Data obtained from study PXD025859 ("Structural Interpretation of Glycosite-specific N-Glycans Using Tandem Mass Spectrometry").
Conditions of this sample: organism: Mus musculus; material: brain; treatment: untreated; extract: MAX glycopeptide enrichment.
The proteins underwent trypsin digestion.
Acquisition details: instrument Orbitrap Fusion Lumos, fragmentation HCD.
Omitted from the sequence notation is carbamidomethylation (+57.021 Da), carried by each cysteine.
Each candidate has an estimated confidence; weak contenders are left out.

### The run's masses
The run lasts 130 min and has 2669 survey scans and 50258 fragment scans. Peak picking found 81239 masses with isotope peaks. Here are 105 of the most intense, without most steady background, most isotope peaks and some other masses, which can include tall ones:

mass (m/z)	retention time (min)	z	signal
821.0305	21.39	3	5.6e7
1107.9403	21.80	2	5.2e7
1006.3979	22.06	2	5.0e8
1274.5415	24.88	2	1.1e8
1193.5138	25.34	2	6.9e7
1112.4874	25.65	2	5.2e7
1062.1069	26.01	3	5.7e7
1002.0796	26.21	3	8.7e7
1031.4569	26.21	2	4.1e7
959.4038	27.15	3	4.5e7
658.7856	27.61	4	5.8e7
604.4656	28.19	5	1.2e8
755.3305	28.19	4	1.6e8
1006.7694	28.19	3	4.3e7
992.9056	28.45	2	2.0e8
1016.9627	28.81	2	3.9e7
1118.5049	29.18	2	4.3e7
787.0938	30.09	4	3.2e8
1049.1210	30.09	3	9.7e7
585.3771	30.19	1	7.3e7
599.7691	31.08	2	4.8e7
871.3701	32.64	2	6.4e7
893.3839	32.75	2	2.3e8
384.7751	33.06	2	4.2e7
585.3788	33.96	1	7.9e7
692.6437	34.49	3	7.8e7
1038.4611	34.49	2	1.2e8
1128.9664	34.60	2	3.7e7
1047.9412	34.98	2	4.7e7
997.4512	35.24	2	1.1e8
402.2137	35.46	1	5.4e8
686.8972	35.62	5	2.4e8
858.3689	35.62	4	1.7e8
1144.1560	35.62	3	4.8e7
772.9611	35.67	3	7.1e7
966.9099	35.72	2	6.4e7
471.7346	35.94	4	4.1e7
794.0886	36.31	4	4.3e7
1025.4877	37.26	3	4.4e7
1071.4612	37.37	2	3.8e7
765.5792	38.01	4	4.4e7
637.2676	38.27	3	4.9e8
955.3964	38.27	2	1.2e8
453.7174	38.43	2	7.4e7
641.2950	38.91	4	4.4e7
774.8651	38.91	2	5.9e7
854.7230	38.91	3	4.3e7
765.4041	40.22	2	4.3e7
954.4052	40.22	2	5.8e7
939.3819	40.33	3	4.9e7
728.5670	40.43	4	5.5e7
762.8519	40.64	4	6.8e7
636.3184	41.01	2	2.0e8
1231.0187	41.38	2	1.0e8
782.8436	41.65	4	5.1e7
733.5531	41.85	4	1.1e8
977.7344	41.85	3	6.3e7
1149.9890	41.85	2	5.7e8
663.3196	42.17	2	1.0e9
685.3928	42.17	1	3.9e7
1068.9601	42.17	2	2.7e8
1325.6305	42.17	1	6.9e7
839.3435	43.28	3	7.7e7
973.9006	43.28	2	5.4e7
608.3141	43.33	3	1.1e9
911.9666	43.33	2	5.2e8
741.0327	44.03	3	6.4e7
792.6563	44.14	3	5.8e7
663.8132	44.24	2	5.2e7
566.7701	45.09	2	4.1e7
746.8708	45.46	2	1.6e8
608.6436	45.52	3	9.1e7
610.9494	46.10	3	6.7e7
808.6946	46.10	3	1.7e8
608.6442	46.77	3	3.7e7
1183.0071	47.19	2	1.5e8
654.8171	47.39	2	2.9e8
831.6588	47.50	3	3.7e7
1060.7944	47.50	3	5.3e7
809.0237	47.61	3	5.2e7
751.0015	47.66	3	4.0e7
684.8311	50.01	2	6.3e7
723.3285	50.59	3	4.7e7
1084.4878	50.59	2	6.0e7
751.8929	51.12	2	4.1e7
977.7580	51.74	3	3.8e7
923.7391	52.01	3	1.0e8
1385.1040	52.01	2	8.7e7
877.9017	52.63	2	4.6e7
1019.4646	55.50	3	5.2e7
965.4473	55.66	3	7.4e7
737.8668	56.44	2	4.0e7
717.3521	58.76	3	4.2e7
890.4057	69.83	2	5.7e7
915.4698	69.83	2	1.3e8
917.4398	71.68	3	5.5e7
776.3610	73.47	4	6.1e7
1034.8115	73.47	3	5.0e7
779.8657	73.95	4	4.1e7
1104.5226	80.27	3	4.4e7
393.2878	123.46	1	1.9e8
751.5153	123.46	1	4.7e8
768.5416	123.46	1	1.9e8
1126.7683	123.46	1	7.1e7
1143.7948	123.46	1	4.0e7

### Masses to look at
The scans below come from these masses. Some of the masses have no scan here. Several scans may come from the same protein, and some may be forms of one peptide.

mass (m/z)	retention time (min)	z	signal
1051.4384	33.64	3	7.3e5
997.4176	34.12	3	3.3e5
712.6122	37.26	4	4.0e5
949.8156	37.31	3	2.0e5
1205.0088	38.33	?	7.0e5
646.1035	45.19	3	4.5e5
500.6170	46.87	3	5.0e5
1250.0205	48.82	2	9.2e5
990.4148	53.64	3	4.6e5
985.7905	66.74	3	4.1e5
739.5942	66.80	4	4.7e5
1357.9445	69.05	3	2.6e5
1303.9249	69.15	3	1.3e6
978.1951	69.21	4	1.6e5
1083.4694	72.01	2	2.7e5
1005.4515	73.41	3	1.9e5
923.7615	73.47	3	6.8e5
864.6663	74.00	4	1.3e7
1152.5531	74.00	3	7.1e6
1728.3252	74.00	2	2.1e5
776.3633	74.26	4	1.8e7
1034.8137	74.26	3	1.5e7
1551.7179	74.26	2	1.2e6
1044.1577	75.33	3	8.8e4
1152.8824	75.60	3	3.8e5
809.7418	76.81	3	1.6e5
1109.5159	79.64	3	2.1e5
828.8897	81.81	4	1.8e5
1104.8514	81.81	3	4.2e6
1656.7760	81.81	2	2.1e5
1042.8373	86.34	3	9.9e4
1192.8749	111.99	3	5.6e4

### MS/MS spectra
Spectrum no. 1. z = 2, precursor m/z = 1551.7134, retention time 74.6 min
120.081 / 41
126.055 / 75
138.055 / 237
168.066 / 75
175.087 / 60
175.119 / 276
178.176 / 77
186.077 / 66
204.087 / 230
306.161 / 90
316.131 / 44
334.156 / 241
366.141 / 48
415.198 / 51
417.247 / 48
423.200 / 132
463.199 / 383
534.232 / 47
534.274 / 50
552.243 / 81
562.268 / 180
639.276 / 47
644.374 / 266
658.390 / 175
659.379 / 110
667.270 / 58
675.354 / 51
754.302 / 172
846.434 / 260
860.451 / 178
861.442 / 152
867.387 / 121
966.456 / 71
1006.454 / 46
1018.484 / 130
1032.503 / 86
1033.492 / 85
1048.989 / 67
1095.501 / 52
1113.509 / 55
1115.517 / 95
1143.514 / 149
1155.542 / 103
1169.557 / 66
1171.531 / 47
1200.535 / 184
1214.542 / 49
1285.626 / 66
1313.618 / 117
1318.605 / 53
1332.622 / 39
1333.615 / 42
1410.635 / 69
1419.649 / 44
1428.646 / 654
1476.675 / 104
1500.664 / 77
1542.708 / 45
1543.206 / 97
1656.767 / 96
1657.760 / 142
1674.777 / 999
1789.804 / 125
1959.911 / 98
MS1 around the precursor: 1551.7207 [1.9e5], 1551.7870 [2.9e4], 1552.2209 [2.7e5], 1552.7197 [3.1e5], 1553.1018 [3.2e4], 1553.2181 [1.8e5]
Explained peaks:
| m/z | ion |
|---|---|
| 175.119 | y1 |
| 417.247 | y3 |
| 658.390 | y5 |
| 860.451 | y7 |
| 1032.503 | y9 |
| 1169.557 | y10 |
| 1332.622 | y11 |
| 1419.649 | y12 |
| 1476.675 | y13 |
| 1674.777 | y15 |
| 1789.804 | y16 |
| 1959.911 | y18 |
| 1048.989 | y19^2+ |
| 1113.509 | y20^2+ |
| 1214.542 | y22^2+ |
| 334.156 | b2 |
| 463.199 | b3 |
| 562.268 | b4 |
| 675.354 | b5 |
| 1006.454 | b8 |
| 1143.514 | b9 |
| 1200.535 | b10 |
| 1313.618 | b11 |
| 1428.646 | b12 |
| 1656.767 | y15-18 |
| 1657.760 | y15-17 |
| 1410.635 | b12-18 |
| 306.161 | a2 |
| 534.274 | a4 |
| 1115.517 | a9 |
| 1285.626 | a11 |
| 1542.708 | parent-18^2+ |
| 1543.206 | parent-17^2+ |
| 316.131 | WE internal |
| 415.198 | WEV internal |
| 423.200 | HGID internal |
| 120.081 | imm(F) |
| 1333.615 | y11 isotope |
Peptide call: FWEVISDEHGIDPTGSYHGDSDLQLER (tentative); alternatively FWEVISDEHGIDPTGTYHGDSDLQLDR (doubtful)
Protein: Tubulin beta-2B chain (Tubb2b, Q9CWF2) (or a close relative), if the peptide is right

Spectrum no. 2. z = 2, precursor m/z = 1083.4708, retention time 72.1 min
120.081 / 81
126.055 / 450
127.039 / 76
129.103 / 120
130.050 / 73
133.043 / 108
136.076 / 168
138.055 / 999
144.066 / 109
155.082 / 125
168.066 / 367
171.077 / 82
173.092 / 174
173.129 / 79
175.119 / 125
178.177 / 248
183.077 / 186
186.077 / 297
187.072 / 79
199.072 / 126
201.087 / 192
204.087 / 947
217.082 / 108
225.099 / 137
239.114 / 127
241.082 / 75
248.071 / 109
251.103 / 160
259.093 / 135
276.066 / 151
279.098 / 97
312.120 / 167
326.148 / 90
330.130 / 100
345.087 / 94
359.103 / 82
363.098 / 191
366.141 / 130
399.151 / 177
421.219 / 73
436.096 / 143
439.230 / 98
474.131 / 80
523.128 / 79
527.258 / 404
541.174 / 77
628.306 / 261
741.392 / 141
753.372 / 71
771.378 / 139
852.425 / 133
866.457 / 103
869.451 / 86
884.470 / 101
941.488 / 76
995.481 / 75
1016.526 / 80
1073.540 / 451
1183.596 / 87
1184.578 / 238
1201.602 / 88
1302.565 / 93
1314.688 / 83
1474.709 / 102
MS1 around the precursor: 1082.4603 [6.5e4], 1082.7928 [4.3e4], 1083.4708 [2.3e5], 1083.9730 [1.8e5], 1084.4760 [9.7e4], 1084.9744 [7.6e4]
Explained peaks:
| m/z | ion |
|---|---|
| 527.258 | y6 |
| 628.306 | y7 |
| 741.392 | y8 |
| 869.451 | y9 |
| 1016.526 | y10 |
| 1073.540 | y11 |
| 1201.602 | y12 |
| 1314.688 | y13 |
| 1474.709 | y14 |
| 201.087 | b2 |
| 330.130 | b3 |
| 852.425 | y9-17 |
| 1183.596 | y12-18 |
| 1184.578 | y12-17 |
| 183.077 | b2-18 |
| 312.120 | b3-18 |
| 399.151 | b4-18 |
| 173.092 | a2 |
| 326.148 | THS internal |
| 345.087 | SCD-18 internal |
| 363.098 | SCD internal |
| 436.096 | CDC internal |
| 439.230 | LTHS internal |
| 523.128 | SCDC internal |
| 120.081 | imm(F) |
| 133.043 | imm(C(cam)) |
Peptide call: EAESCDCLQGFQLTHSLGGG (confident)
Protein: Tubulin beta-4B chain (Tubb4b, P68372) (or a close relative)

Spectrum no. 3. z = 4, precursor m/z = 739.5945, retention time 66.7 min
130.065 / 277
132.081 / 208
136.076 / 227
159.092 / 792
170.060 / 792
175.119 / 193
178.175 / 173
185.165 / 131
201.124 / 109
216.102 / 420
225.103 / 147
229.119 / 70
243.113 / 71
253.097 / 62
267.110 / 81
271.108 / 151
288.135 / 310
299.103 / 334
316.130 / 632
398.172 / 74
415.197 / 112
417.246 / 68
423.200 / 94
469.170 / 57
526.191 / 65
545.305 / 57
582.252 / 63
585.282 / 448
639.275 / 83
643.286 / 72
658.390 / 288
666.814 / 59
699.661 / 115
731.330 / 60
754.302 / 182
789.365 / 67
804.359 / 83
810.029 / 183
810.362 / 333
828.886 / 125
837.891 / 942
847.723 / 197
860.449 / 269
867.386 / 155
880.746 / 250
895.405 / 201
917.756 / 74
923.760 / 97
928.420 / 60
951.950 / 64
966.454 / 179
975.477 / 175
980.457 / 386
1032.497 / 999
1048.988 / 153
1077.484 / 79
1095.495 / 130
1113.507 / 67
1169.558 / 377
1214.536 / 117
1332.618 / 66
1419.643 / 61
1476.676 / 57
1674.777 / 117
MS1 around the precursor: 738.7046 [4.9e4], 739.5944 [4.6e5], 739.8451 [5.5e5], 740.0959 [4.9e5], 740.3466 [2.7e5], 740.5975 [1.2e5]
Explained peaks:
| m/z | ion |
|---|---|
| 175.119 | y1 |
| 417.246 | y3 |
| 545.305 | y4 |
| 658.390 | y5 |
| 860.449 | y7 |
| 975.477 | y8 |
| 1032.497 | y9 |
| 1169.558 | y10 |
| 585.282 | y10^2+ |
| 1332.618 | y11 |
| 666.814 | y11^2+ |
| 1419.643 | y12 |
| 1476.676 | y13 |
| 789.365 | y14^2+ |
| 1674.777 | y15 |
| 837.891 | y15^2+ |
| 895.405 | y16^2+ |
| 951.950 | y17^2+ |
| 980.457 | y18^2+ |
| 1048.988 | y19^2+ |
| 699.661 | y19^3+ |
| 1113.507 | y20^2+ |
| 1214.536 | y22^2+ |
| 810.029 | y22^3+ |
| 847.723 | y23^3+ |
| 880.746 | y24^3+ |
| 923.760 | y25^3+ |
| 316.130 | b2 |
| 415.197 | b3 |
| 804.359 | b22^3+ |
| 828.886 | y15-18^2+ |
| 731.330 | b13-18^2+ |
| 288.135 | a2 |
| 201.124 | IS internal |
| 229.119 | EV internal |
| 267.110 | EH internal |
| 423.200 | HGID internal |
| 469.170 | SDEH internal |
| 643.286 | PTGSYH internal |
| 136.076 | imm(Y) |
| 159.092 | imm(W) |
| 810.362 | y22^3+ isotope |
Peptide call: WEVISDEHGIDPTGSYHGDSDLQLER (confident)
Protein: Tubulin beta-2B chain (Tubb2b, Q9CWF2) (or a close relative)

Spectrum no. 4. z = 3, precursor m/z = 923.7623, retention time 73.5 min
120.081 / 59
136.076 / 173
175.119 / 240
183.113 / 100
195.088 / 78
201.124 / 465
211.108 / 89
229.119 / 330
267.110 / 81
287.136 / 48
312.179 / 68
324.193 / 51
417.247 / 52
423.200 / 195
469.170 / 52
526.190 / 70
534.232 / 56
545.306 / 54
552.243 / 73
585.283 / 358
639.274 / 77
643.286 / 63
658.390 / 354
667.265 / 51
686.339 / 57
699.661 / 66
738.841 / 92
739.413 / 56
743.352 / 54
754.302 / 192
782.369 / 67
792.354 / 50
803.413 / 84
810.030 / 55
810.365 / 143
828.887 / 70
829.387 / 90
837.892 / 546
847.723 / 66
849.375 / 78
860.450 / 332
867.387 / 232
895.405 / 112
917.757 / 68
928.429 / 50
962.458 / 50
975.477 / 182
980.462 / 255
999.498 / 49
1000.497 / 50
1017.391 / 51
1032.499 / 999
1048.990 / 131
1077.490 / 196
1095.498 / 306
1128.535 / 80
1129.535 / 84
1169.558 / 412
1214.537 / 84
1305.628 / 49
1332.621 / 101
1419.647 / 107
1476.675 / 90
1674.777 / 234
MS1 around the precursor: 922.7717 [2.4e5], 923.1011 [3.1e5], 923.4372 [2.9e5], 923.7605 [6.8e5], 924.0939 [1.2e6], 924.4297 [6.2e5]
Compared with scan 3, this peptide measures about 186.08 Da lighter. The peaks in common include scan 3's y13, y15, y15^2+, y16^2+, y19^2+, y22^2+, y22^3+ and y23^3+. Moved by the same mass: that scan's b3 to 229.119 (b2 here).
Explained peaks:
| m/z | ion |
|---|---|
| 175.119 | y1 |
| 417.247 | y3 |
| 545.306 | y4 |
| 658.390 | y5 |
| 860.450 | y7 |
| 975.477 | y8 |
| 1032.499 | y9 |
| 1169.558 | y10 |
| 585.283 | y10^2+ |
| 1332.621 | y11 |
| 1419.647 | y12 |
| 1476.675 | y13 |
| 738.841 | y13^2+ |
| 1674.777 | y15 |
| 837.892 | y15^2+ |
| 895.405 | y16^2+ |
| 1048.990 | y19^2+ |
| 1214.537 | y22^2+ |
| 810.030 | y22^3+ |
| 847.723 | y23^3+ |
| 229.119 | b2 |
| 810.365 | b7 |
| 867.387 | b8 |
| 980.462 | b9 |
| 1095.498 | b10 |
| 287.136 | y2-17 |
| 828.887 | y15-18^2+ |
| 211.108 | b2-18 |
| 324.193 | b3-18 |
| 792.354 | b7-18 |
| 849.375 | b8-18 |
| 962.458 | b9-18 |
| 1077.490 | b10-18 |
| 201.124 | a2 |
| 782.369 | a7 |
| 917.757 | parent-18^3+ |
| 195.088 | HG internal |
| 267.110 | EH internal |
| 423.200 | HGID internal |
| 469.170 | SDEH internal |
| 643.286 | PTGSYH internal |
| 136.076 | imm(Y) |
| 829.387 | y15-18^2+ isotope |
Peptide call: EVISDEHGIDPTGSYHGDSDLQLER (confident)
Protein: Tubulin beta-2B chain (Tubb2b, Q9CWF2) (or a close relative)

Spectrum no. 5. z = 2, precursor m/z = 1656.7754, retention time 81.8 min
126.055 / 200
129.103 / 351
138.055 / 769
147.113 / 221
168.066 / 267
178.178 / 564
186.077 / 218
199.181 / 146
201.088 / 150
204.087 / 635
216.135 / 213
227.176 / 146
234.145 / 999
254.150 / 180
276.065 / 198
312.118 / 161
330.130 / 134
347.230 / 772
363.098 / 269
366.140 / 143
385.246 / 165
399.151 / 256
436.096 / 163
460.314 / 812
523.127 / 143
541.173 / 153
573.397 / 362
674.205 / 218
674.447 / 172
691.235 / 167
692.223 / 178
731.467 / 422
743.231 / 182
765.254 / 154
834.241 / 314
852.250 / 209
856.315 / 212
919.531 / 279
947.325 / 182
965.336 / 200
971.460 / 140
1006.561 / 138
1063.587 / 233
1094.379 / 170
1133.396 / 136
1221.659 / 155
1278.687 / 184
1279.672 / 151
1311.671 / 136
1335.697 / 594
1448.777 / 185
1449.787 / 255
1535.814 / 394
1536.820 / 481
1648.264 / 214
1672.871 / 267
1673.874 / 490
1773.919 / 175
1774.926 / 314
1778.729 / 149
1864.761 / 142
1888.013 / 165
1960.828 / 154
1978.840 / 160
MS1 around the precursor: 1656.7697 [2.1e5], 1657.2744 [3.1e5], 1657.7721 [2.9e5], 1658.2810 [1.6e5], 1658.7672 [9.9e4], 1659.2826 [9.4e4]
Explained peaks:
| m/z | ion |
|---|---|
| 147.113 | y1 |
| 234.145 | y2 |
| 347.230 | y3 |
| 460.314 | y4 |
| 573.397 | y5 |
| 674.447 | y6 |
| 731.467 | y7 |
| 919.531 | y9 |
| 1006.561 | y10 |
| 1063.587 | y11 |
| 1221.659 | y13 |
| 1278.687 | y14 |
| 1335.697 | y15 |
| 1448.777 | y16 |
| 1535.814 | y17 |
| 1672.871 | y18 |
| 1773.919 | y19 |
| 201.088 | b2 |
| 330.130 | b3 |
| 692.223 | b6 |
| 852.250 | b7 |
| 965.336 | b8 |
| 1094.379 | b9 |
| 1864.761 | b16 |
| 129.103 | y1-18 |
| 216.135 | y2-18 |
| 312.118 | b3-18 |
| 399.151 | b4-18 |
| 674.205 | b6-18 |
| 834.241 | b7-18 |
| 947.325 | b8-18 |
| 1133.396 | b10-18 |
| 1648.264 | parent-17^2+ |
| 199.181 | LL-28 internal |
| 227.176 | LL internal |
| 276.065 | CD internal |
| 363.098 | SCD internal |
| 385.246 | GTLL internal |
| 436.096 | CDC internal |
| 523.127 | SCDC internal |
| 1449.787 | y16 isotope |
| 1536.820 | y17 isotope |
| 1673.874 | y18 isotope |
| 1774.926 | y19 isotope |
Peptide call: EAESCDCLQ(+0.98)GFQLTHSLGGGTGSGMGTLLISK (fairly confident); alternatively EAESCDCLQGFQ(+0.98)LTHSLGGGTGSGMGTLLISK (doubtful); alternatively EAESCDCLQGFQ(+0.98)LTHSLGGGTGSGMGTLLLSK (doubtful)
Protein: Tubulin beta-4B chain (Tubb4b, P68372) (or a close relative)

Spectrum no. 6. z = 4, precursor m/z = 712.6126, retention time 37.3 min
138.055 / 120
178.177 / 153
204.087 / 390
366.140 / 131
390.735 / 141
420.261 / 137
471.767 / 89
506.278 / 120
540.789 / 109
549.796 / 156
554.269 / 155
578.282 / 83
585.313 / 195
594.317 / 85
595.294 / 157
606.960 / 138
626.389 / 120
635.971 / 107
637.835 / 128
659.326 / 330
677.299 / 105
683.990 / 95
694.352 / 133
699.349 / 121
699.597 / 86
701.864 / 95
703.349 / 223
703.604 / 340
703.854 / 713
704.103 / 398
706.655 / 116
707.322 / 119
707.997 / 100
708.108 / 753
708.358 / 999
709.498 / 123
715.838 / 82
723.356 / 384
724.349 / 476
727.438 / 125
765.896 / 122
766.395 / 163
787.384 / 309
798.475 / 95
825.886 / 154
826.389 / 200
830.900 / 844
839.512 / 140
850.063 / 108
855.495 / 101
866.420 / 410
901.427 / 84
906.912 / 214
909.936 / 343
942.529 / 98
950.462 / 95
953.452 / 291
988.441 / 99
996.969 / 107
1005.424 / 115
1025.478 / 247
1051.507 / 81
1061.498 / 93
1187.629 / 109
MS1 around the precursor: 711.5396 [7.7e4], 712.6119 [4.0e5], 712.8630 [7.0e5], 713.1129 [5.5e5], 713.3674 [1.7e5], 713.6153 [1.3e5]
Explained peaks:
| m/z | ion |
|---|---|
| 595.294 | y10^2+ |
| 659.326 | y11^2+ |
| 723.356 | y12^2+ |
| 787.384 | y13^2+ |
| 830.900 | y14^2+ |
| 554.269 | y14^3+ |
| 866.420 | y15^2+ |
| 909.936 | y16^2+ |
| 606.960 | y16^3+ |
| 953.452 | y17^2+ |
| 635.971 | y17^3+ |
| 996.969 | y18^2+ |
| 1025.478 | y19^2+ |
| 683.990 | y19^3+ |
| 626.389 | b6 |
| 727.438 | b7 |
| 798.475 | b8 |
| 855.495 | b9 |
| 942.529 | b10 |
| 471.767 | b10^2+ |
| 1187.629 | b13 |
| 594.317 | b13^2+ |
| 637.835 | b14^2+ |
| 701.864 | b15^2+ |
| 765.896 | b16^2+ |
| 901.427 | y16-17^2+ |
| 390.735 | b8-18^2+ |
| 506.278 | b11-18^2+ |
| 549.796 | b12-18^2+ |
| 585.313 | b13-18^2+ |
| 708.108 | parent-18^4+ |
| 708.358 | parent-17^4+ |
| 766.395 | b16^2+ isotope |
Peptide call: KVLDGLTAGSSSASQQQQQQQHPPGNR (fairly confident)
Protein: Syntaxin-binding protein 5 (Stxbp5, Q8K400)

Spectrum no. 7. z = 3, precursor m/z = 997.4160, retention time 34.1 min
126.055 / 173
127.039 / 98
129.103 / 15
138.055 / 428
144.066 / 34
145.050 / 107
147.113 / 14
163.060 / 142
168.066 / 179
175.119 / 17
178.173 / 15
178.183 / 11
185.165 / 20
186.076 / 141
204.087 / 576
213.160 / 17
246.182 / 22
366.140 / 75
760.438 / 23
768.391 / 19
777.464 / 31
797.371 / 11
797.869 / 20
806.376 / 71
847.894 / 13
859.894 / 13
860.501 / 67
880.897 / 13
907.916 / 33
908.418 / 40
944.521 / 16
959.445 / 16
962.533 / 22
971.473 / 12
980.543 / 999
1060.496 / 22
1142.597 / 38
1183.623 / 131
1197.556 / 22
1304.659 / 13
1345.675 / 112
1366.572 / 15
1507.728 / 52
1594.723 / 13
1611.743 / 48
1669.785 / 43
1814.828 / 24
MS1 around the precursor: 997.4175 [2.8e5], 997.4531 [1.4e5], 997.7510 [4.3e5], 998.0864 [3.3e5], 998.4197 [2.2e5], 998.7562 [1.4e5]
Explained peaks:
| m/z | ion |
|---|---|
| 147.113 | y1 |
| 246.182 | y2 |
| 959.445 | y9 |
| 1060.496 | y10 |
| 1197.556 | y11 |
| 1366.572 | b13 |
| 129.103 | y1-18 |
| 138.055 | oxonium HexNAc fragment |
| 144.066 | oxonium HexNAc fragment |
| 168.066 | oxonium HexNAc-2H2O |
| 186.076 | oxonium HexNAc-H2O |
| 204.087 | oxonium HexNAc |
| 366.140 | oxonium HexHexNAc |
| 806.376 | Y0^2+ |
| 907.916 | Y1^2+ |
| 1611.743 | Y0 |
| 1814.828 | Y1 |
| 908.418 | Y1^2+ isotope |
Peptide call: N(+1378.48)ATQHTSGYFGSDVK (fairly confident)
Protein: Cadherin EGF LAG seven-pass G-type receptor 2 (Celsr2, Q9R0M0)

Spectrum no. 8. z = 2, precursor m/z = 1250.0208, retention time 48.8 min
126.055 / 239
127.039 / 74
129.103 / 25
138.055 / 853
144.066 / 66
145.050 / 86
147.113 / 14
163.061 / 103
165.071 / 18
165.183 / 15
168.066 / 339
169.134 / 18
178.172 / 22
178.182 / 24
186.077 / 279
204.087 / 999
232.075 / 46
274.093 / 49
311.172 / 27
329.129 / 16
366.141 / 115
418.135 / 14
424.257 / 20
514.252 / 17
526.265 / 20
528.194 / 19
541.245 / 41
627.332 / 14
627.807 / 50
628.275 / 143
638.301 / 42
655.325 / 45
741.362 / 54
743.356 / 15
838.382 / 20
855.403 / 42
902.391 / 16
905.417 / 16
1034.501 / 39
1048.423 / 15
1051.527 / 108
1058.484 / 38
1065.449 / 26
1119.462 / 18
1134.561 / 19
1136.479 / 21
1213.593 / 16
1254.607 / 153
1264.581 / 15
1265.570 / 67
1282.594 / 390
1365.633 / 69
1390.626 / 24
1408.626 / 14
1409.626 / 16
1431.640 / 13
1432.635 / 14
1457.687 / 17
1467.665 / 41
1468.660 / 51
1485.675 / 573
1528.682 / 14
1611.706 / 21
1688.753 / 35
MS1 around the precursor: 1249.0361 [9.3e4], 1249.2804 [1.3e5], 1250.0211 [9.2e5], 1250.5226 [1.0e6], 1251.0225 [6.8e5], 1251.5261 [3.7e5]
Explained peaks:
| m/z | ion |
|---|---|
| 147.113 | y1 |
| 541.245 | y4 |
| 628.275 | y5 |
| 741.362 | y6 |
| 855.403 | y7 |
| 1051.527 | y9 |
| 526.265 | y9^2+ |
| 232.075 | b2 |
| 329.129 | b3 |
| 655.325 | b6 |
| 902.391 | b8 |
| 1065.449 | b9 |
| 1136.479 | b10 |
| 129.103 | y1-18 |
| 838.382 | y7-17 |
| 1034.501 | y9-17 |
| 638.301 | b6-17 |
| 1048.423 | b9-17 |
| 1119.462 | b10-17 |
| 627.332 | a6 |
| 138.055 | oxonium HexNAc fragment |
| 144.066 | oxonium HexNAc fragment |
| 168.066 | oxonium HexNAc-2H2O |
| 186.077 | oxonium HexNAc-H2O |
| 204.087 | oxonium HexNAc |
| 366.141 | oxonium HexHexNAc |
| 528.194 | oxonium Hex2HexNAc |
| 1282.594 | Y0 |
| 1485.675 | Y1 |
| 1688.753 | Y2 |
| 311.172 | PVN internal |
| 424.257 | PVNI internal |
Peptide call: CAPVNISCYAK carrying about 1216 Da of N-glycan of unsettled composition (fairly confident)
Protein: Choline transporter-like protein 1 (Slc44a1, Q6X893)

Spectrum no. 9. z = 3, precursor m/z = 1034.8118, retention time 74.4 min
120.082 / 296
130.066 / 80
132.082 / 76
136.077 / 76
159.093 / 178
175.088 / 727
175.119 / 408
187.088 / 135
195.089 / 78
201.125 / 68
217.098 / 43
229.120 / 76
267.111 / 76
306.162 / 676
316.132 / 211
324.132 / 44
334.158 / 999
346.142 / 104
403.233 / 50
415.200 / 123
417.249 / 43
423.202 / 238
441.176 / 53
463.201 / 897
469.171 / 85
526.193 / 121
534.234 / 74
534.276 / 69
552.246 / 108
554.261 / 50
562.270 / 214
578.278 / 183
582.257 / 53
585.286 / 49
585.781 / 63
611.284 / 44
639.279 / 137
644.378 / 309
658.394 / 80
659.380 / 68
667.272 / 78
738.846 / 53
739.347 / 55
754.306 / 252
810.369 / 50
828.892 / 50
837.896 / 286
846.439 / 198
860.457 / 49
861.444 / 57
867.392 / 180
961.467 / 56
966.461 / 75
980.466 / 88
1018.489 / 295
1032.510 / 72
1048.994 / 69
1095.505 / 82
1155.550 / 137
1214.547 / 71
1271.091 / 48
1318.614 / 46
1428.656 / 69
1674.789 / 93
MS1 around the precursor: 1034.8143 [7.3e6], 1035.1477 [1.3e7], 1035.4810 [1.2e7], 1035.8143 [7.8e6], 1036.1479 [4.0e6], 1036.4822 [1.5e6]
Explained peaks:
| m/z | ion |
|---|---|
| 175.119 | y1 |
| 403.233 | y3 |
| 644.378 | y5 |
| 846.439 | y7 |
| 961.467 | y8 |
| 1018.489 | y9 |
| 1155.550 | y10 |
| 578.278 | y10^2+ |
| 1318.614 | y11 |
| 738.846 | y13^2+ |
| 1674.789 | y15 |
| 837.896 | y15^2+ |
| 980.466 | y18^2+ |
| 1048.994 | y19^2+ |
| 1214.547 | y22^2+ |
| 1271.091 | y23^2+ |
| 334.158 | b2 |
| 463.201 | b3 |
| 562.270 | b4 |
| 1428.656 | b12 |
| 828.892 | y15-18^2+ |
| 306.162 | a2 |
| 534.276 | a4 |
| 195.089 | HG internal |
| 201.125 | IS internal |
| 229.120 | EV internal |
| 267.111 | EH internal |
| 316.132 | WE internal |
| 324.132 | EHG internal |
| 415.200 | WEV internal |
| 423.202 | HGID internal |
| 469.171 | SDEH internal |
| 120.082 | imm(F) |
| 136.077 | imm(Y) |
| 159.093 | imm(W) |
| 739.347 | y13^2+ isotope |
Peptide call: FWEVISDEHGIDPTGTYHGDSDLQLDR (confident)
Protein: Tubulin beta-5 chain (Tubb5, P99024)

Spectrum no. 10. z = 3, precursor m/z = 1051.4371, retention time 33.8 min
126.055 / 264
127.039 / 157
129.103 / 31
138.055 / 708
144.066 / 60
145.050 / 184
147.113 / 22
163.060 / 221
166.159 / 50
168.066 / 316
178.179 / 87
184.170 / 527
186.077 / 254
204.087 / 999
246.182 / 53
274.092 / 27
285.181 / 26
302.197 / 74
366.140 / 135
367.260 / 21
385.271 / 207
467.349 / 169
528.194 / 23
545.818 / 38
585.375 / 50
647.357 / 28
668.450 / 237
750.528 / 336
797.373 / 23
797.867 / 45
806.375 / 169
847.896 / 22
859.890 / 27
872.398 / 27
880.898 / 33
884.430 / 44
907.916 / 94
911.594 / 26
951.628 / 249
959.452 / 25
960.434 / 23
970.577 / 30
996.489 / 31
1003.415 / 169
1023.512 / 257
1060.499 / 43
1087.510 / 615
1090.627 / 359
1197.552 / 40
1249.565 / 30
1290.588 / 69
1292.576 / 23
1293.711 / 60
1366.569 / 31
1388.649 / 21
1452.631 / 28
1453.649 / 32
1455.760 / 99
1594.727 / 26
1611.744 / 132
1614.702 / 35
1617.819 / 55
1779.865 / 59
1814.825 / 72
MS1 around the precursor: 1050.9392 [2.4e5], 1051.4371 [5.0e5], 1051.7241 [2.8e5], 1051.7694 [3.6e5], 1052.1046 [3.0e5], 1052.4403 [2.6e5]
Explained peaks:
| m/z | ion |
|---|---|
| 147.113 | y1 |
| 246.182 | y2 |
| 959.452 | y9 |
| 1060.499 | y10 |
| 1197.552 | y11 |
| 960.434 | b9 |
| 1366.569 | b13 |
| 129.103 | y1-18 |
| 797.373 | y7-18 |
| 138.055 | oxonium HexNAc fragment |
| 144.066 | oxonium HexNAc fragment |
| 168.066 | oxonium HexNAc-2H2O |
| 186.077 | oxonium HexNAc-H2O |
| 204.087 | oxonium HexNAc |
| 366.140 | oxonium HexHexNAc |
| 528.194 | oxonium Hex2HexNAc |
| 806.375 | Y0^2+ |
| 907.916 | Y1^2+ |
| 1611.744 | Y0 |
| 1814.825 | Y1 |
Peptide call: NATQHTSGYFGSDVK with an N-glycan of about 1541 Da, composition not settled (fairly confident)
Protein: Cadherin EGF LAG seven-pass G-type receptor 2 (Celsr2, Q9R0M0)

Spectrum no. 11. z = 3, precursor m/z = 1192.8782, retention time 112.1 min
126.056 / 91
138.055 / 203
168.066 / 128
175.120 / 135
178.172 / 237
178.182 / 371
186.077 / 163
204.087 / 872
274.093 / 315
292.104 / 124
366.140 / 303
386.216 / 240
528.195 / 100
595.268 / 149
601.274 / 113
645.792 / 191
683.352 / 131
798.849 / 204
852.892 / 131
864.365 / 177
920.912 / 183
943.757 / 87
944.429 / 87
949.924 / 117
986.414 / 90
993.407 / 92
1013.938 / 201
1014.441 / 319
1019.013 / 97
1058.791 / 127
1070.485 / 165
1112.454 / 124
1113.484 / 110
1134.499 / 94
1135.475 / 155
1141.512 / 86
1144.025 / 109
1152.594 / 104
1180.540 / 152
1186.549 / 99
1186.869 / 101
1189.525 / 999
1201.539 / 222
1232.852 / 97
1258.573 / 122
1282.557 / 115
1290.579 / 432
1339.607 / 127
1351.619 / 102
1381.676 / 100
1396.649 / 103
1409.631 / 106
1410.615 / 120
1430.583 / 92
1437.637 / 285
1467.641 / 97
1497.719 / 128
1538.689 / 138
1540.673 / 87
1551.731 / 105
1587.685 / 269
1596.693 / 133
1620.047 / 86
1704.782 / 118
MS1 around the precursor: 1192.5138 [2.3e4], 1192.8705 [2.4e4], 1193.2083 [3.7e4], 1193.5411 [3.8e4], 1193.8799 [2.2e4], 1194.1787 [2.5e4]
Explained peaks:
| m/z | ion |
|---|---|
| 175.120 | y1 |
| 386.216 | y3 |
| 683.352 | y6 |
| 864.365 | y7 |
| 993.407 | y8 |
| 1189.525 | y10 |
| 595.268 | y10^2+ |
| 1290.579 | y11 |
| 645.792 | y11^2+ |
| 1437.637 | y12 |
| 1112.454 | b9 |
| 1467.641 | b12 |
| 1596.693 | b13 |
| 1186.869 | parent-18^3+ |
Peptide call: LTYSQETCENLQEMLGELFTPVET(+79.97)PEAPNR (fairly confident)
Protein: Syntaxin-binding protein 5 (Stxbp5, Q8K400)

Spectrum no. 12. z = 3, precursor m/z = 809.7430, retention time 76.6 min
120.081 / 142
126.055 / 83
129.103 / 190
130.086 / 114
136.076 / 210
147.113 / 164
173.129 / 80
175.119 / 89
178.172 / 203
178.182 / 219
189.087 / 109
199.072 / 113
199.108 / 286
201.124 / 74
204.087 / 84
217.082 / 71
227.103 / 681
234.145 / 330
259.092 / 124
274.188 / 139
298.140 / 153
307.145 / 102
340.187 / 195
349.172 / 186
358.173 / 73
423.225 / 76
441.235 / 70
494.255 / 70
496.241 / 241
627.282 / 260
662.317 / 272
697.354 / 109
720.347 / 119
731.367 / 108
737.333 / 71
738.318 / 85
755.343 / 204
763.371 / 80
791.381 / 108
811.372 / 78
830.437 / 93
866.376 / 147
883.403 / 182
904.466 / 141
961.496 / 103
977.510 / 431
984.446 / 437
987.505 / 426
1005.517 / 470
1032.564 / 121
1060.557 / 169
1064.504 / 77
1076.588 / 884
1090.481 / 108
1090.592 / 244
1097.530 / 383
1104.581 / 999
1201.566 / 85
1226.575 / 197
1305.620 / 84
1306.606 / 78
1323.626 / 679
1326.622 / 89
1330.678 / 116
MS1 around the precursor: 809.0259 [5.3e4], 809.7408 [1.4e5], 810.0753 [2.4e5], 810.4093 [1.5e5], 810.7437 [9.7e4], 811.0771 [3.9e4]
Explained peaks:
| m/z | ion |
|---|---|
| 147.113 | y1 |
| 234.145 | y2 |
| 349.172 | y3 |
| 496.241 | y4 |
| 627.282 | y5 |
| 755.343 | y6 |
| 883.403 | y7 |
| 984.446 | y8 |
| 1097.530 | y9 |
| 1226.575 | y10 |
| 1323.626 | y11 |
| 662.317 | y11^2+ |
| 720.347 | b6 |
| 791.381 | b7 |
| 904.466 | b8 |
| 1005.517 | b9 |
| 1104.581 | b10 |
| 1330.678 | b12 |
| 129.103 | y1-18 |
| 130.086 | y1-17 |
| 737.333 | y6-18 |
| 738.318 | y6-17 |
| 866.376 | y7-17 |
| 1305.620 | y11-18 |
| 1306.606 | y11-17 |
| 987.505 | b9-18 |
| 494.255 | b9-18^2+ |
| 1076.588 | a10 |
| 173.129 | TV-28 internal |
| 199.108 | PE-28 internal |
| 201.124 | TV internal |
| 227.103 | PE internal |
| 340.187 | PEL internal |
| 358.173 | TQQ internal |
| 441.235 | PELT internal |
| 697.354 | PELTQQ internal |
| 120.081 | imm(F) |
| 136.076 | imm(Y) |
Peptide call: GSQQYRALTVPELTQQMFDSK (confident)
Protein: Tubulin beta-2B chain (Tubb2b, Q9CWF2) (or a close relative)

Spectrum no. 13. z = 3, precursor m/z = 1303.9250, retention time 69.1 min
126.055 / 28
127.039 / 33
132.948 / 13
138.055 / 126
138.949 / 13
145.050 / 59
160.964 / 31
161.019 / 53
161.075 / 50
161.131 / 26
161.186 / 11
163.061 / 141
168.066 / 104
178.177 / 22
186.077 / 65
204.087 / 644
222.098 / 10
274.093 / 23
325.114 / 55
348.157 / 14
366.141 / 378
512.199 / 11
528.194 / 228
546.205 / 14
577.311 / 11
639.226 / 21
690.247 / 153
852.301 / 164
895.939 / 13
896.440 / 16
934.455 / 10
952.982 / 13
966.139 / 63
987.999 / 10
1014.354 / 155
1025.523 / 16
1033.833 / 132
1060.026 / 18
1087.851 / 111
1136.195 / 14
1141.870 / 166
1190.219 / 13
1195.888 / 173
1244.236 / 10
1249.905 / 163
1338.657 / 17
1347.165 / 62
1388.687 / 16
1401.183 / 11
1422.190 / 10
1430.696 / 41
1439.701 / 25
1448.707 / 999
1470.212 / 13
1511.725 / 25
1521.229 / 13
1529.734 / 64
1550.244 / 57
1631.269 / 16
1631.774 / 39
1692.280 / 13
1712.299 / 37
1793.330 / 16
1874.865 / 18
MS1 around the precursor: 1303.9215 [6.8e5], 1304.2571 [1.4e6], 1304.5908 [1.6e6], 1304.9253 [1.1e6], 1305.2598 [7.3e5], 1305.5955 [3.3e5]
Explained peaks:
| m/z | ion |
|---|---|
| 1025.523 | y9 |
| 577.311 | y10^2+ |
| 895.939 | y15^2+ |
| 987.999 | y17^2+ |
| 1060.026 | y19^2+ |
| 348.157 | b3 |
| 138.055 | oxonium HexNAc fragment |
| 168.066 | oxonium HexNAc-2H2O |
| 186.077 | oxonium HexNAc-H2O |
| 204.087 | oxonium HexNAc |
| 366.141 | oxonium HexHexNAc |
| 528.194 | oxonium Hex2HexNAc |
| 966.139 | Y1^3+ |
| 1033.833 | Y2^3+ |
| 1087.851 | Y3^3+ |
| 1141.870 | Y4^3+ |
| 1195.888 | Y5^3+ |
| 1347.165 | Y0^2+ |
| 1448.707 | Y1^2+ |
| 1550.244 | Y2^2+ |
| 1631.269 | Y3^2+ |
| 1712.299 | Y4^2+ |
| 1793.330 | Y5^2+ |
| 896.440 | y15^2+ isotope |
| 1631.774 | Y3^2+ isotope |
Peptide call: FAEIN(+1216.42)GSALCSYNIKPSEYTLTSK (fairly confident)
Protein: Choline transporter-like protein 1 (Slc44a1, Q6X893)

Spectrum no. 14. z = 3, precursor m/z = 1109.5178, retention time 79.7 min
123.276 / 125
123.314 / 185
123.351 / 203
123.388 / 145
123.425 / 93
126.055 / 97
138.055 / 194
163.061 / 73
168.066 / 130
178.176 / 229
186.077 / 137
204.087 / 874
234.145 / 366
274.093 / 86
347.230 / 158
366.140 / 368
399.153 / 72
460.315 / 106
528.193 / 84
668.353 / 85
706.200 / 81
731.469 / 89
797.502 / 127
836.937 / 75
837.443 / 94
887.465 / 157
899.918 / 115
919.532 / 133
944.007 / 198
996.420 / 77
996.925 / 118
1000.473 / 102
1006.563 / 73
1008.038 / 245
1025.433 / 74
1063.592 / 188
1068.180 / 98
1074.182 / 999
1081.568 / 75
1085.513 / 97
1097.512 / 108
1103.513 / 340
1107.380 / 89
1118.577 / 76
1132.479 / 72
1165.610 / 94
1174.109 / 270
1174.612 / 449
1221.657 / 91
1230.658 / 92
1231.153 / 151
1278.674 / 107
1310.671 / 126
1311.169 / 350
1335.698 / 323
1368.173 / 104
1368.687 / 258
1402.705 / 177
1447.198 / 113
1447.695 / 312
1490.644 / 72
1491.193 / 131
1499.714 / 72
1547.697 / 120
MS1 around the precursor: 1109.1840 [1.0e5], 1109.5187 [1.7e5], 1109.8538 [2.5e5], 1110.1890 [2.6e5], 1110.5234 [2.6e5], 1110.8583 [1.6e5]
Explained peaks: -
Peptide call: no reliable match

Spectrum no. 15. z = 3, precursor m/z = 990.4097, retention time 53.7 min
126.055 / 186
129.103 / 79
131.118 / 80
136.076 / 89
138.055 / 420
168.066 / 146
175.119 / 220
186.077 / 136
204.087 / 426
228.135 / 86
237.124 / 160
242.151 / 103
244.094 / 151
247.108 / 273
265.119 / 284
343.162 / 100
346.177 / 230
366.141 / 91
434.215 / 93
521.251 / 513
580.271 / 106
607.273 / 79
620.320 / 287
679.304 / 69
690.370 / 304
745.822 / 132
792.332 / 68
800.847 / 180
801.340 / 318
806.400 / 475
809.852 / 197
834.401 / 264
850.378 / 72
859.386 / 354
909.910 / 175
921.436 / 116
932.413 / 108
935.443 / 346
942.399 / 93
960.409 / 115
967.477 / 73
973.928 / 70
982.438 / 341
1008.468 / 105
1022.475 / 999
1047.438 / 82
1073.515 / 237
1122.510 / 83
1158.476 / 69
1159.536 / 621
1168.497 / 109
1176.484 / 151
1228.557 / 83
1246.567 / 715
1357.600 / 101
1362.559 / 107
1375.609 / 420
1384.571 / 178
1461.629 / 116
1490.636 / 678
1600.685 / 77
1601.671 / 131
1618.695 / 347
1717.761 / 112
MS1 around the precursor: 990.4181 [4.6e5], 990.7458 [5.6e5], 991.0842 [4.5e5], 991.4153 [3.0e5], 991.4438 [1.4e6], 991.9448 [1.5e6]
Explained peaks:
| m/z | ion |
|---|---|
| 834.401 | y7 |
| 921.436 | y8 |
| 1008.468 | y9 |
| 1168.497 | y10 |
| 1384.571 | y12 |
| 129.103 | y1-18 |
| 244.094 | b3-18 |
Peptide call: SSSSASSEASETCQSVSECSSPTSDWTK (tentative)
Protein: Protein MTSS 2 (Mtss2, Q6P9S0), if the peptide is right

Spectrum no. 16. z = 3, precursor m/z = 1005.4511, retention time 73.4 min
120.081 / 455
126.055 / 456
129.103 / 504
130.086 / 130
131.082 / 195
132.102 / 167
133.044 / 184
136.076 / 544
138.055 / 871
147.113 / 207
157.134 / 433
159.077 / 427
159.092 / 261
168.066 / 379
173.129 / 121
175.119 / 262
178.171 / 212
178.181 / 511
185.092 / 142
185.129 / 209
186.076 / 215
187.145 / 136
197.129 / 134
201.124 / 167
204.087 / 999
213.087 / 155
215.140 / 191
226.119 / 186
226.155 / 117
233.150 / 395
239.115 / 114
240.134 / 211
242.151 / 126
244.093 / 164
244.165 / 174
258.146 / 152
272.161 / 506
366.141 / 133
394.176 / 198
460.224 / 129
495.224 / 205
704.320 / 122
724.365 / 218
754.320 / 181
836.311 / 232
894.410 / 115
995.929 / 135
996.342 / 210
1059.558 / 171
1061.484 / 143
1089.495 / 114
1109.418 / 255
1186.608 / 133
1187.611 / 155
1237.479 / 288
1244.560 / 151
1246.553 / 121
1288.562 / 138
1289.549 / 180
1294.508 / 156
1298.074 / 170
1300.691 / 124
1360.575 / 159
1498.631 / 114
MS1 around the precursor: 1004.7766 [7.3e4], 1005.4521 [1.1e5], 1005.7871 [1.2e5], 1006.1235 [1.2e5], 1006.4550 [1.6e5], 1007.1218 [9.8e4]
Explained peaks:
| m/z | ion |
|---|---|
| 132.102 | y1 |
| 233.150 | y2 |
| 258.146 | b2 |
| 836.311 | b7 |
| 996.342 | b8 |
| 1109.418 | b9 |
| 1237.479 | b10 |
| 1294.508 | b11 |
| 1089.495 | b19^2+ |
| 215.140 | y2-18 |
| 272.161 | y3-18 |
| 460.224 | y5-18 |
| 240.134 | b2-18 |
| 995.929 | b17-17^2+ |
| 1288.562 | b25-18^2+ |
| 120.081 | imm(F) |
| 133.044 | imm(C(cam)) |
Peptide call: KESESCDCLQGFQLTHSLGGGTGSGMGTL (fairly confident)
Protein: Tubulin beta-2B chain (Tubb2b, Q9CWF2) (or a close relative)

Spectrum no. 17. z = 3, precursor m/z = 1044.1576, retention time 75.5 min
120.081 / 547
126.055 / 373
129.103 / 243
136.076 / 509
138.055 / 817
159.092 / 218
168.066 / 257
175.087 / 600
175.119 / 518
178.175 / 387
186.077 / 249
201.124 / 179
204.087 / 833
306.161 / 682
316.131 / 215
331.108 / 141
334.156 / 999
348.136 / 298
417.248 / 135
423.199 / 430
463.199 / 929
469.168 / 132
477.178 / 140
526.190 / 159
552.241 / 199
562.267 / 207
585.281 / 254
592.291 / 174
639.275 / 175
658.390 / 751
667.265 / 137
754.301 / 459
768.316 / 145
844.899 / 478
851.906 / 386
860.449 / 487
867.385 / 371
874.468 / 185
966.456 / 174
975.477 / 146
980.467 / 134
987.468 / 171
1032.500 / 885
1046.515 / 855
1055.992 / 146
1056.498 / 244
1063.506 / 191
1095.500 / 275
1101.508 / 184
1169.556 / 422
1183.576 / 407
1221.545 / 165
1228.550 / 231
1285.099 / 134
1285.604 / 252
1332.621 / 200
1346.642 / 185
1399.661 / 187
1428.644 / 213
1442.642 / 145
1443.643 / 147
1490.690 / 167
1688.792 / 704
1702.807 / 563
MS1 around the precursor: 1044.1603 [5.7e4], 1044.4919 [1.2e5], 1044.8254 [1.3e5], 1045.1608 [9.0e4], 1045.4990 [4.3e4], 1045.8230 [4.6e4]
Explained peaks:
| m/z | ion |
|---|---|
| 175.119 | y1 |
| 417.248 | y3 |
| 658.390 | y5 |
| 860.449 | y7 |
| 975.477 | y8 |
| 1032.500 | y9 |
| 1169.556 | y10 |
| 585.281 | y10^2+ |
| 1332.621 | y11 |
| 1490.690 | y13 |
| 1688.792 | y15 |
| 844.899 | y15^2+ |
| 987.468 | y18^2+ |
| 1055.992 | y19^2+ |
| 1228.550 | y22^2+ |
| 1285.099 | y23^2+ |
| 334.156 | b2 |
| 463.199 | b3 |
| 562.267 | b4 |
| 306.161 | a2 |
| 201.124 | IS internal |
| 316.131 | WE internal |
| 423.199 | HGID internal |
| 120.081 | imm(F) |
| 136.076 | imm(Y) |
| 159.092 | imm(W) |
| 1056.498 | y19^2+ isotope |
| 1285.604 | y23^2+ isotope |
Peptide call: FWEVISDE(+14.02)HGIDPTGTYHGDSDLQLER (leaning); alternatively FWEVISD(+14.02)EHGIDPTGTYHGDSDLQLER (doubtful)
Protein: Tubulin beta-4B chain (Tubb4b, P68372) (or a close relative)

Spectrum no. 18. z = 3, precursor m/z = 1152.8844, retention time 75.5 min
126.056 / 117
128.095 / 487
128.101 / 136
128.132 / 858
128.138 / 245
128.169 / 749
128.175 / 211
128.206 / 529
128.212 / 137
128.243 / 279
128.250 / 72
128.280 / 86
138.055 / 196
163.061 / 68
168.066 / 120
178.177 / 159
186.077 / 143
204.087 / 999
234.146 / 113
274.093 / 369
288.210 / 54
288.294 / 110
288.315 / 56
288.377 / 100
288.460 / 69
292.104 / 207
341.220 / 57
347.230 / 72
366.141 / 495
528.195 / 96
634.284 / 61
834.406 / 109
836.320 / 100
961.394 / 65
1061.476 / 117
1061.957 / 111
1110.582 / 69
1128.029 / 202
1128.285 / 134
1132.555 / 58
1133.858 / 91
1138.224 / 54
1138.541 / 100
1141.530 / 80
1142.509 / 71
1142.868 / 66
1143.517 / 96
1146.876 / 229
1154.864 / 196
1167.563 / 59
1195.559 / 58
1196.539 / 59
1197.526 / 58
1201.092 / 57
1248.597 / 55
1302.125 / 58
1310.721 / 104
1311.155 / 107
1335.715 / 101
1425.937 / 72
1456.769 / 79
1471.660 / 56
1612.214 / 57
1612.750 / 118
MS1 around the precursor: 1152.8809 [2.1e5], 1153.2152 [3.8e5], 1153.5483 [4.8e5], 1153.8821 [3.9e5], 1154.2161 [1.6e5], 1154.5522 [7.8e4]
Explained peaks:
| m/z | ion |
|---|---|
| 234.146 | y2 |
| 347.230 | y3 |
| 1335.715 | y15 |
| 1110.582 | y23^2+ |
| 1311.155 | y26^2+ |
| 836.320 | b7 |
| 961.394 | b16^2+ |
| 1061.476 | b18^2+ |
| 1197.526 | b22^2+ |
| 1612.214 | b31^2+ |
| 1146.876 | parent-18^3+ |
Peptide call: KESESCDCLQGFQ(+0.98)LTHSLGGGTGSGMGTLLISK (doubtful); alternatively KESESCDCLQ(+0.98)GFQLTHSLGGGTGSGMGTLLISK (doubtful)
Protein: Tubulin beta-2B chain (Tubb2b, Q9CWF2) (or a close relative), if the peptide is right

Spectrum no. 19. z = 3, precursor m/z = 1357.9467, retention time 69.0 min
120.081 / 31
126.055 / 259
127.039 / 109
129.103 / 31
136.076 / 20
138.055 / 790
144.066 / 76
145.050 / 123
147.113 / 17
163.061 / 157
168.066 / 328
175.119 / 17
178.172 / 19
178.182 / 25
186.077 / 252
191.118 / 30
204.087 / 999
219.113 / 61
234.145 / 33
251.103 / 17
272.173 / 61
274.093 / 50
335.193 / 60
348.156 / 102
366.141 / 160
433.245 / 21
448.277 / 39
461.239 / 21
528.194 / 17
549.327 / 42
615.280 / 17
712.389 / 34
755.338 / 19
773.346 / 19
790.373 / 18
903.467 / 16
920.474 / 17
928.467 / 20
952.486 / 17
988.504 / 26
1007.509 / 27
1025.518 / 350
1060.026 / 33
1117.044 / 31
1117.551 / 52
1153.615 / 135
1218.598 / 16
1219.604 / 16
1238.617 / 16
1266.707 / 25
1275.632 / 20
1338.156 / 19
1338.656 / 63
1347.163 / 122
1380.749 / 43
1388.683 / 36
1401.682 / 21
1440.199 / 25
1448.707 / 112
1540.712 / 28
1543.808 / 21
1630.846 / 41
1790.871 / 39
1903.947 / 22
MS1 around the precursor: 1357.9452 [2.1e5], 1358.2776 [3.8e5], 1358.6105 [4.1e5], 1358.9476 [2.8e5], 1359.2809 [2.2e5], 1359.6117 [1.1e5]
Explained peaks:
| m/z | ion |
|---|---|
| 147.113 | y1 |
| 234.145 | y2 |
| 335.193 | y3 |
| 448.277 | y4 |
| 549.327 | y5 |
| 712.389 | y6 |
| 928.467 | y8 |
| 1025.518 | y9 |
| 1153.615 | y10 |
| 1266.707 | y11 |
| 1380.749 | y12 |
| 1543.808 | y13 |
| 1630.846 | y14 |
| 1790.871 | y15 |
| 1903.947 | y16 |
| 952.486 | y16^2+ |
| 1060.026 | y19^2+ |
| 1117.044 | y20^2+ |
| 219.113 | b2 |
| 348.156 | b3 |
| 461.239 | b4 |
| 790.373 | b8 |
| 903.467 | b9 |
| 1540.712 | b14 |
| 129.103 | y1-18 |
| 1007.509 | y9-18 |
| 615.280 | b6-17 |
| 773.346 | b8-17 |
| 191.118 | a2 |
| 433.245 | a4 |
| 138.055 | oxonium HexNAc fragment |
| 144.066 | oxonium HexNAc fragment |
| 168.066 | oxonium HexNAc-2H2O |
| 186.077 | oxonium HexNAc-H2O |
| 204.087 | oxonium HexNAc |
| 366.141 | oxonium HexHexNAc |
| 528.194 | oxonium Hex2HexNAc |
| 1347.163 | Y0^2+ |
| 1448.707 | Y1^2+ |
| 251.103 | SY internal |
| 120.081 | imm(F) |
| 136.076 | imm(Y) |
| 1117.551 | y20^2+ isotope |
Peptide call: FAEINGSALCSYNIKPSEYTLTSK plus an N-glycan near 1379 Da; its composition is open (fairly confident)
Protein: Choline transporter-like protein 1 (Slc44a1, Q6X893)

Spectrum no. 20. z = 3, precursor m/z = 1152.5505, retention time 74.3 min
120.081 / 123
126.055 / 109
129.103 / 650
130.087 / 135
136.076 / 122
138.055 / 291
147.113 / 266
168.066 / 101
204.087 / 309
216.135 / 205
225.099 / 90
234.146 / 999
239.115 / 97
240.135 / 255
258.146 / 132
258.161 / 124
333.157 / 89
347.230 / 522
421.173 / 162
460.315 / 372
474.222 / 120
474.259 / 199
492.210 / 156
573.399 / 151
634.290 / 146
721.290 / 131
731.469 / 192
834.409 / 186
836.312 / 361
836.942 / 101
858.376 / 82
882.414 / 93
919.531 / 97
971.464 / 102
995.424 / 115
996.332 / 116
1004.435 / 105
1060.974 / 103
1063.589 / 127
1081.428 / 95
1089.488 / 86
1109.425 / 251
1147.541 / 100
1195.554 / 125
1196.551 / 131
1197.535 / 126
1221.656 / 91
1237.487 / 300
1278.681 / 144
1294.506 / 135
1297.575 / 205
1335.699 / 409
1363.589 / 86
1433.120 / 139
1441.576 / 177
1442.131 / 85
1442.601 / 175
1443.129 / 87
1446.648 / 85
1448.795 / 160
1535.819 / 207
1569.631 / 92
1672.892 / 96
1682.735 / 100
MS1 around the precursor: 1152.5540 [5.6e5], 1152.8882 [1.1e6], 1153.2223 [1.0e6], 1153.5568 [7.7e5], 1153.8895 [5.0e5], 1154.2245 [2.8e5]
Relative to scan 16, this peptide measures about 441.30 Da heavier. Recurring here: that scan's b2, b7, b9, b10, b11 and b19^2+. Moved by the same mass: that scan's y1 to 573.399 (y5 here).
Explained peaks:
| m/z | ion |
|---|---|
| 147.113 | y1 |
| 234.146 | y2 |
| 347.230 | y3 |
| 460.315 | y4 |
| 573.399 | y5 |
| 731.469 | y7 |
| 919.531 | y9 |
| 1063.589 | y11 |
| 1221.656 | y13 |
| 1278.681 | y14 |
| 1335.699 | y15 |
| 1448.795 | y16 |
| 1535.819 | y17 |
| 836.942 | y18^2+ |
| 258.146 | b2 |
| 474.222 | b4 |
| 721.290 | b6 |
| 836.312 | b7 |
| 1109.425 | b9 |
| 1237.487 | b10 |
| 1294.506 | b11 |
| 1441.576 | b12 |
| 1569.631 | b13 |
| 1682.735 | b14 |
| 1004.435 | b17^2+ |
| 1060.974 | b18^2+ |
| 1089.488 | b19^2+ |
| 1297.575 | b25^2+ |
| 1442.131 | b28^2+ |
| 129.103 | y1-18 |
| 130.087 | y1-17 |
| 216.135 | y2-18 |
| 240.135 | b2-18 |
| 995.424 | b17-18^2+ |
| 1433.120 | b28-18^2+ |
| 1081.428 | a9 |
| 225.099 | HS internal |
| 239.115 | TH internal |
| 333.157 | QGF internal |
| 120.081 | imm(F) |
Peptide call: KESESCDCLQGFQLTHSLGGGTGSGMGTLLISK (confident)
Protein: Tubulin beta-2B chain (Tubb2b, Q9CWF2) (or a close relative)
Probable co-eluting peptide: YEQAIQCYTEAISLCPTEK [z=2] - b3 421.173, y4 474.259, b4 492.210, y5 634.290, y7 834.409

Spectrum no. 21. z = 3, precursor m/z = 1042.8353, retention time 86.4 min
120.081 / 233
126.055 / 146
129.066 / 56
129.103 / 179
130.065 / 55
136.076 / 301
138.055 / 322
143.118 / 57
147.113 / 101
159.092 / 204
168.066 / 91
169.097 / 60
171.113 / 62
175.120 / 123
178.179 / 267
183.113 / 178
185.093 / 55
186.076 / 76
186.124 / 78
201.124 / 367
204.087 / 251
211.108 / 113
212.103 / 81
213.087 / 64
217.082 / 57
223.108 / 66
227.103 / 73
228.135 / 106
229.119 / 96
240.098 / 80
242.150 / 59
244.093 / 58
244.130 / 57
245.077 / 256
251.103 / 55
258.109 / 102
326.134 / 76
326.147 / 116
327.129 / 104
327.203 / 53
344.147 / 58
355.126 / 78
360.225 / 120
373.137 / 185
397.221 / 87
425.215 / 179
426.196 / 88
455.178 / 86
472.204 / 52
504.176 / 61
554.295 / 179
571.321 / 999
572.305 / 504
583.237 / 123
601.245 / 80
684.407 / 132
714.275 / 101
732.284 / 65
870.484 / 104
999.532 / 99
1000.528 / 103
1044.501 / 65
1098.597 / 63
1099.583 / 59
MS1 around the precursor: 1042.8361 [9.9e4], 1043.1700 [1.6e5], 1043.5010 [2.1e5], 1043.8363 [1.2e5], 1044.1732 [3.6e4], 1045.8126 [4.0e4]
Explained peaks:
| m/z | ion |
|---|---|
| 147.113 | y1 |
| 360.225 | y3 |
| 571.321 | y5 |
| 684.407 | y6 |
| 870.484 | y7 |
| 999.532 | y8 |
| 1098.597 | y9 |
| 229.119 | b2 |
| 344.147 | b3 |
| 601.245 | b5 |
| 732.284 | b6 |
| 129.103 | y1-18 |
| 554.295 | y5-17 |
| 211.108 | b2-18 |
| 326.134 | b3-18 |
| 455.178 | b4-18 |
| 583.237 | b5-18 |
| 714.275 | b6-18 |
| 201.124 | a2 |
| 212.103 | PN internal |
| 217.082 | DE-28 internal |
| 223.108 | SY-28 internal |
| 228.135 | LN internal |
| 240.098 | EQ-18 internal |
| 244.093 | Q(+0.98)N internal |
| 244.130 | KN(+0.98) internal |
| 245.077 | DE internal |
| 251.103 | SY internal |
| 258.109 | EQ internal |
| 326.147 | PNN internal |
| 327.203 | LNV internal |
| 355.126 | DEQ-18 internal |
| 373.137 | DEQ internal |
| 425.215 | PNNV internal |
| 472.204 | VDEQ internal |
| 504.176 | DEQM internal |
| 120.081 | imm(F) |
| 136.076 | imm(Y) |
| 159.092 | imm(W) |
| 1000.528 | y8 isotope |
Peptide call: EVDEQMLNVQ(+0.98)NKN(+0.98)SSYFVEWIPNNVK (doubtful); alternatively EVDEQMLNVQN(+0.98)KN(+0.98)SSYFVEWIPNNVK (doubtful); alternatively EVDEQMLNVQ(+0.98)N(+0.98)KNSSYFVEWIPNNVK (doubtful); alternatively EVDEQMLN(+0.98)VQNKN(+0.98)SSYFVEWIPNNVK (doubtful)
Protein: Tubulin beta-2B chain (Tubb2b, Q9CWF2) (or a close relative), if the peptide is right

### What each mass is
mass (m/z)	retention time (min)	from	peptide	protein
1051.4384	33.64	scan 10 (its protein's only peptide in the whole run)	NATQHTSGYFGSDVK, glycosylated (about 1541 Da of glycan, composition uncertain)	Celsr2 (rests on one peptide)
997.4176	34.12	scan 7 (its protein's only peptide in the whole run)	N(+1378.48)ATQHTSGYFGSDVK	Celsr2 (rests on one peptide)
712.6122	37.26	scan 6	KVLDGLTAGSSSASQQQQQQQHPPGNR	Stxbp5
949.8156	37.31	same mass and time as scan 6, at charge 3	KVLDGLTAGSSSASQQQQQQQHPPGNR	Stxbp5
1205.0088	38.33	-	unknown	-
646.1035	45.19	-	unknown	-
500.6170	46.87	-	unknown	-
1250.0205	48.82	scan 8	CAPVNISCYAK carrying about 1216 Da of N-glycan of unsettled composition	Slc44a1
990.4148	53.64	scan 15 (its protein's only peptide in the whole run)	SSSSASSEASETCQSVSECSSPTSDWTK (uncertain)	Mtss2, if the peptide is right (rests on one peptide)
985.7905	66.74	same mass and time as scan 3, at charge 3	WEVISDEHGIDPTGSYHGDSDLQLER	Tubb2b (or a close relative)
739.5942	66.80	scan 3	WEVISDEHGIDPTGSYHGDSDLQLER	Tubb2b (or a close relative)
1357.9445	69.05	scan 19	FAEINGSALCSYNIKPSEYTLTSK, glycosylated (about 1379 Da of glycan, composition uncertain)	Slc44a1
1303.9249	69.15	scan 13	FAEIN(+1216.42)GSALCSYNIKPSEYTLTSK	Slc44a1
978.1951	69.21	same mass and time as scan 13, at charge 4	FAEIN(+1216.42)GSALCSYNIKPSEYTLTSK	Slc44a1
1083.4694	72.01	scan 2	EAESCDCLQGFQLTHSLGGG	Tubb4b (or a close relative)
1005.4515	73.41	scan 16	KESESCDCLQGFQLTHSLGGGTGSGMGTL	Tubb2b (or a close relative)
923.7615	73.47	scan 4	EVISDEHGIDPTGSYHGDSDLQLER	Tubb2b (or a close relative)
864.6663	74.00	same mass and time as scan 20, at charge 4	KESESCDCLQGFQLTHSLGGGTGSGMGTLLISK	Tubb2b (or a close relative)
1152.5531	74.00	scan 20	KESESCDCLQGFQLTHSLGGGTGSGMGTLLISK	Tubb2b (or a close relative)
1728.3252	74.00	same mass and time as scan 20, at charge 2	KESESCDCLQGFQLTHSLGGGTGSGMGTLLISK	Tubb2b (or a close relative)
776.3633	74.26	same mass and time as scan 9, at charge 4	FWEVISDEHGIDPTGTYHGDSDLQLDR	Tubb5
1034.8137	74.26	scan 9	FWEVISDEHGIDPTGTYHGDSDLQLDR	Tubb5
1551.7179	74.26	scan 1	FWEVISDEHGIDPTGSYHGDSDLQLER (uncertain)	Tubb2b (or a close relative), if the peptide is right
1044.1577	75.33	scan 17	FWEVISDE(+14.02)HGIDPTGTYHGDSDLQLER (site uncertain)	Tubb4b (or a close relative)
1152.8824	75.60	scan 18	KESESCDCLQGFQ(+0.98)LTHSLGGGTGSGMGTLLISK (only a guess)	Tubb2b (or a close relative), if the peptide is right
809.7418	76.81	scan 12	GSQQYRALTVPELTQQMFDSK	Tubb2b (or a close relative)
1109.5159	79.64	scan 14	unknown	-
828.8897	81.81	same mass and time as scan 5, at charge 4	EAESCDCLQ(+0.98)GFQLTHSLGGGTGSGMGTLLISK (site uncertain)	Tubb4b (or a close relative)
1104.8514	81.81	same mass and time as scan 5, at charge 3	EAESCDCLQ(+0.98)GFQLTHSLGGGTGSGMGTLLISK (site uncertain)	Tubb4b (or a close relative)
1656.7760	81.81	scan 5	EAESCDCLQ(+0.98)GFQLTHSLGGGTGSGMGTLLISK (site uncertain)	Tubb4b (or a close relative)
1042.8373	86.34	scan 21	EVDEQMLNVQ(+0.98)NKN(+0.98)SSYFVEWIPNNVK (only a guess)	Tubb2b (or a close relative), if the peptide is right
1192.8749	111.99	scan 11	LTYSQETCENLQEMLGELFTPVET(+79.97)PEAPNR	Stxbp5

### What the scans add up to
- Scans 2, 5 and 17: 3 peptides of Tubulin beta-4B chain (Tubb4b, P68372). These scans cover residues 20-46 and 123-154 of its 445 residues. Each could also come from a close relative.
- Scans 3, 4, 12, 16 and 20: 5 peptides of Tubulin beta-2B chain (Tubb2b, Q9CWF2). These scans cover residues 21-46, 122-154 and 277-297 of its 445 residues. Each could also come from a close relative. Scans 1, 18 and 21 may belong here too.
- Scans 6 and 11: 2 peptides of Syntaxin-binding protein 5 (Stxbp5, Q8K400). These scans cover residues 8-34 and 1017-1046 of its 1152 residues.
- Scans 8, 13 and 19: 2 peptides of Choline transporter-like protein 1 (Slc44a1, Q6X893). These scans cover residues 130-153 and 175-185 of its 653 residues.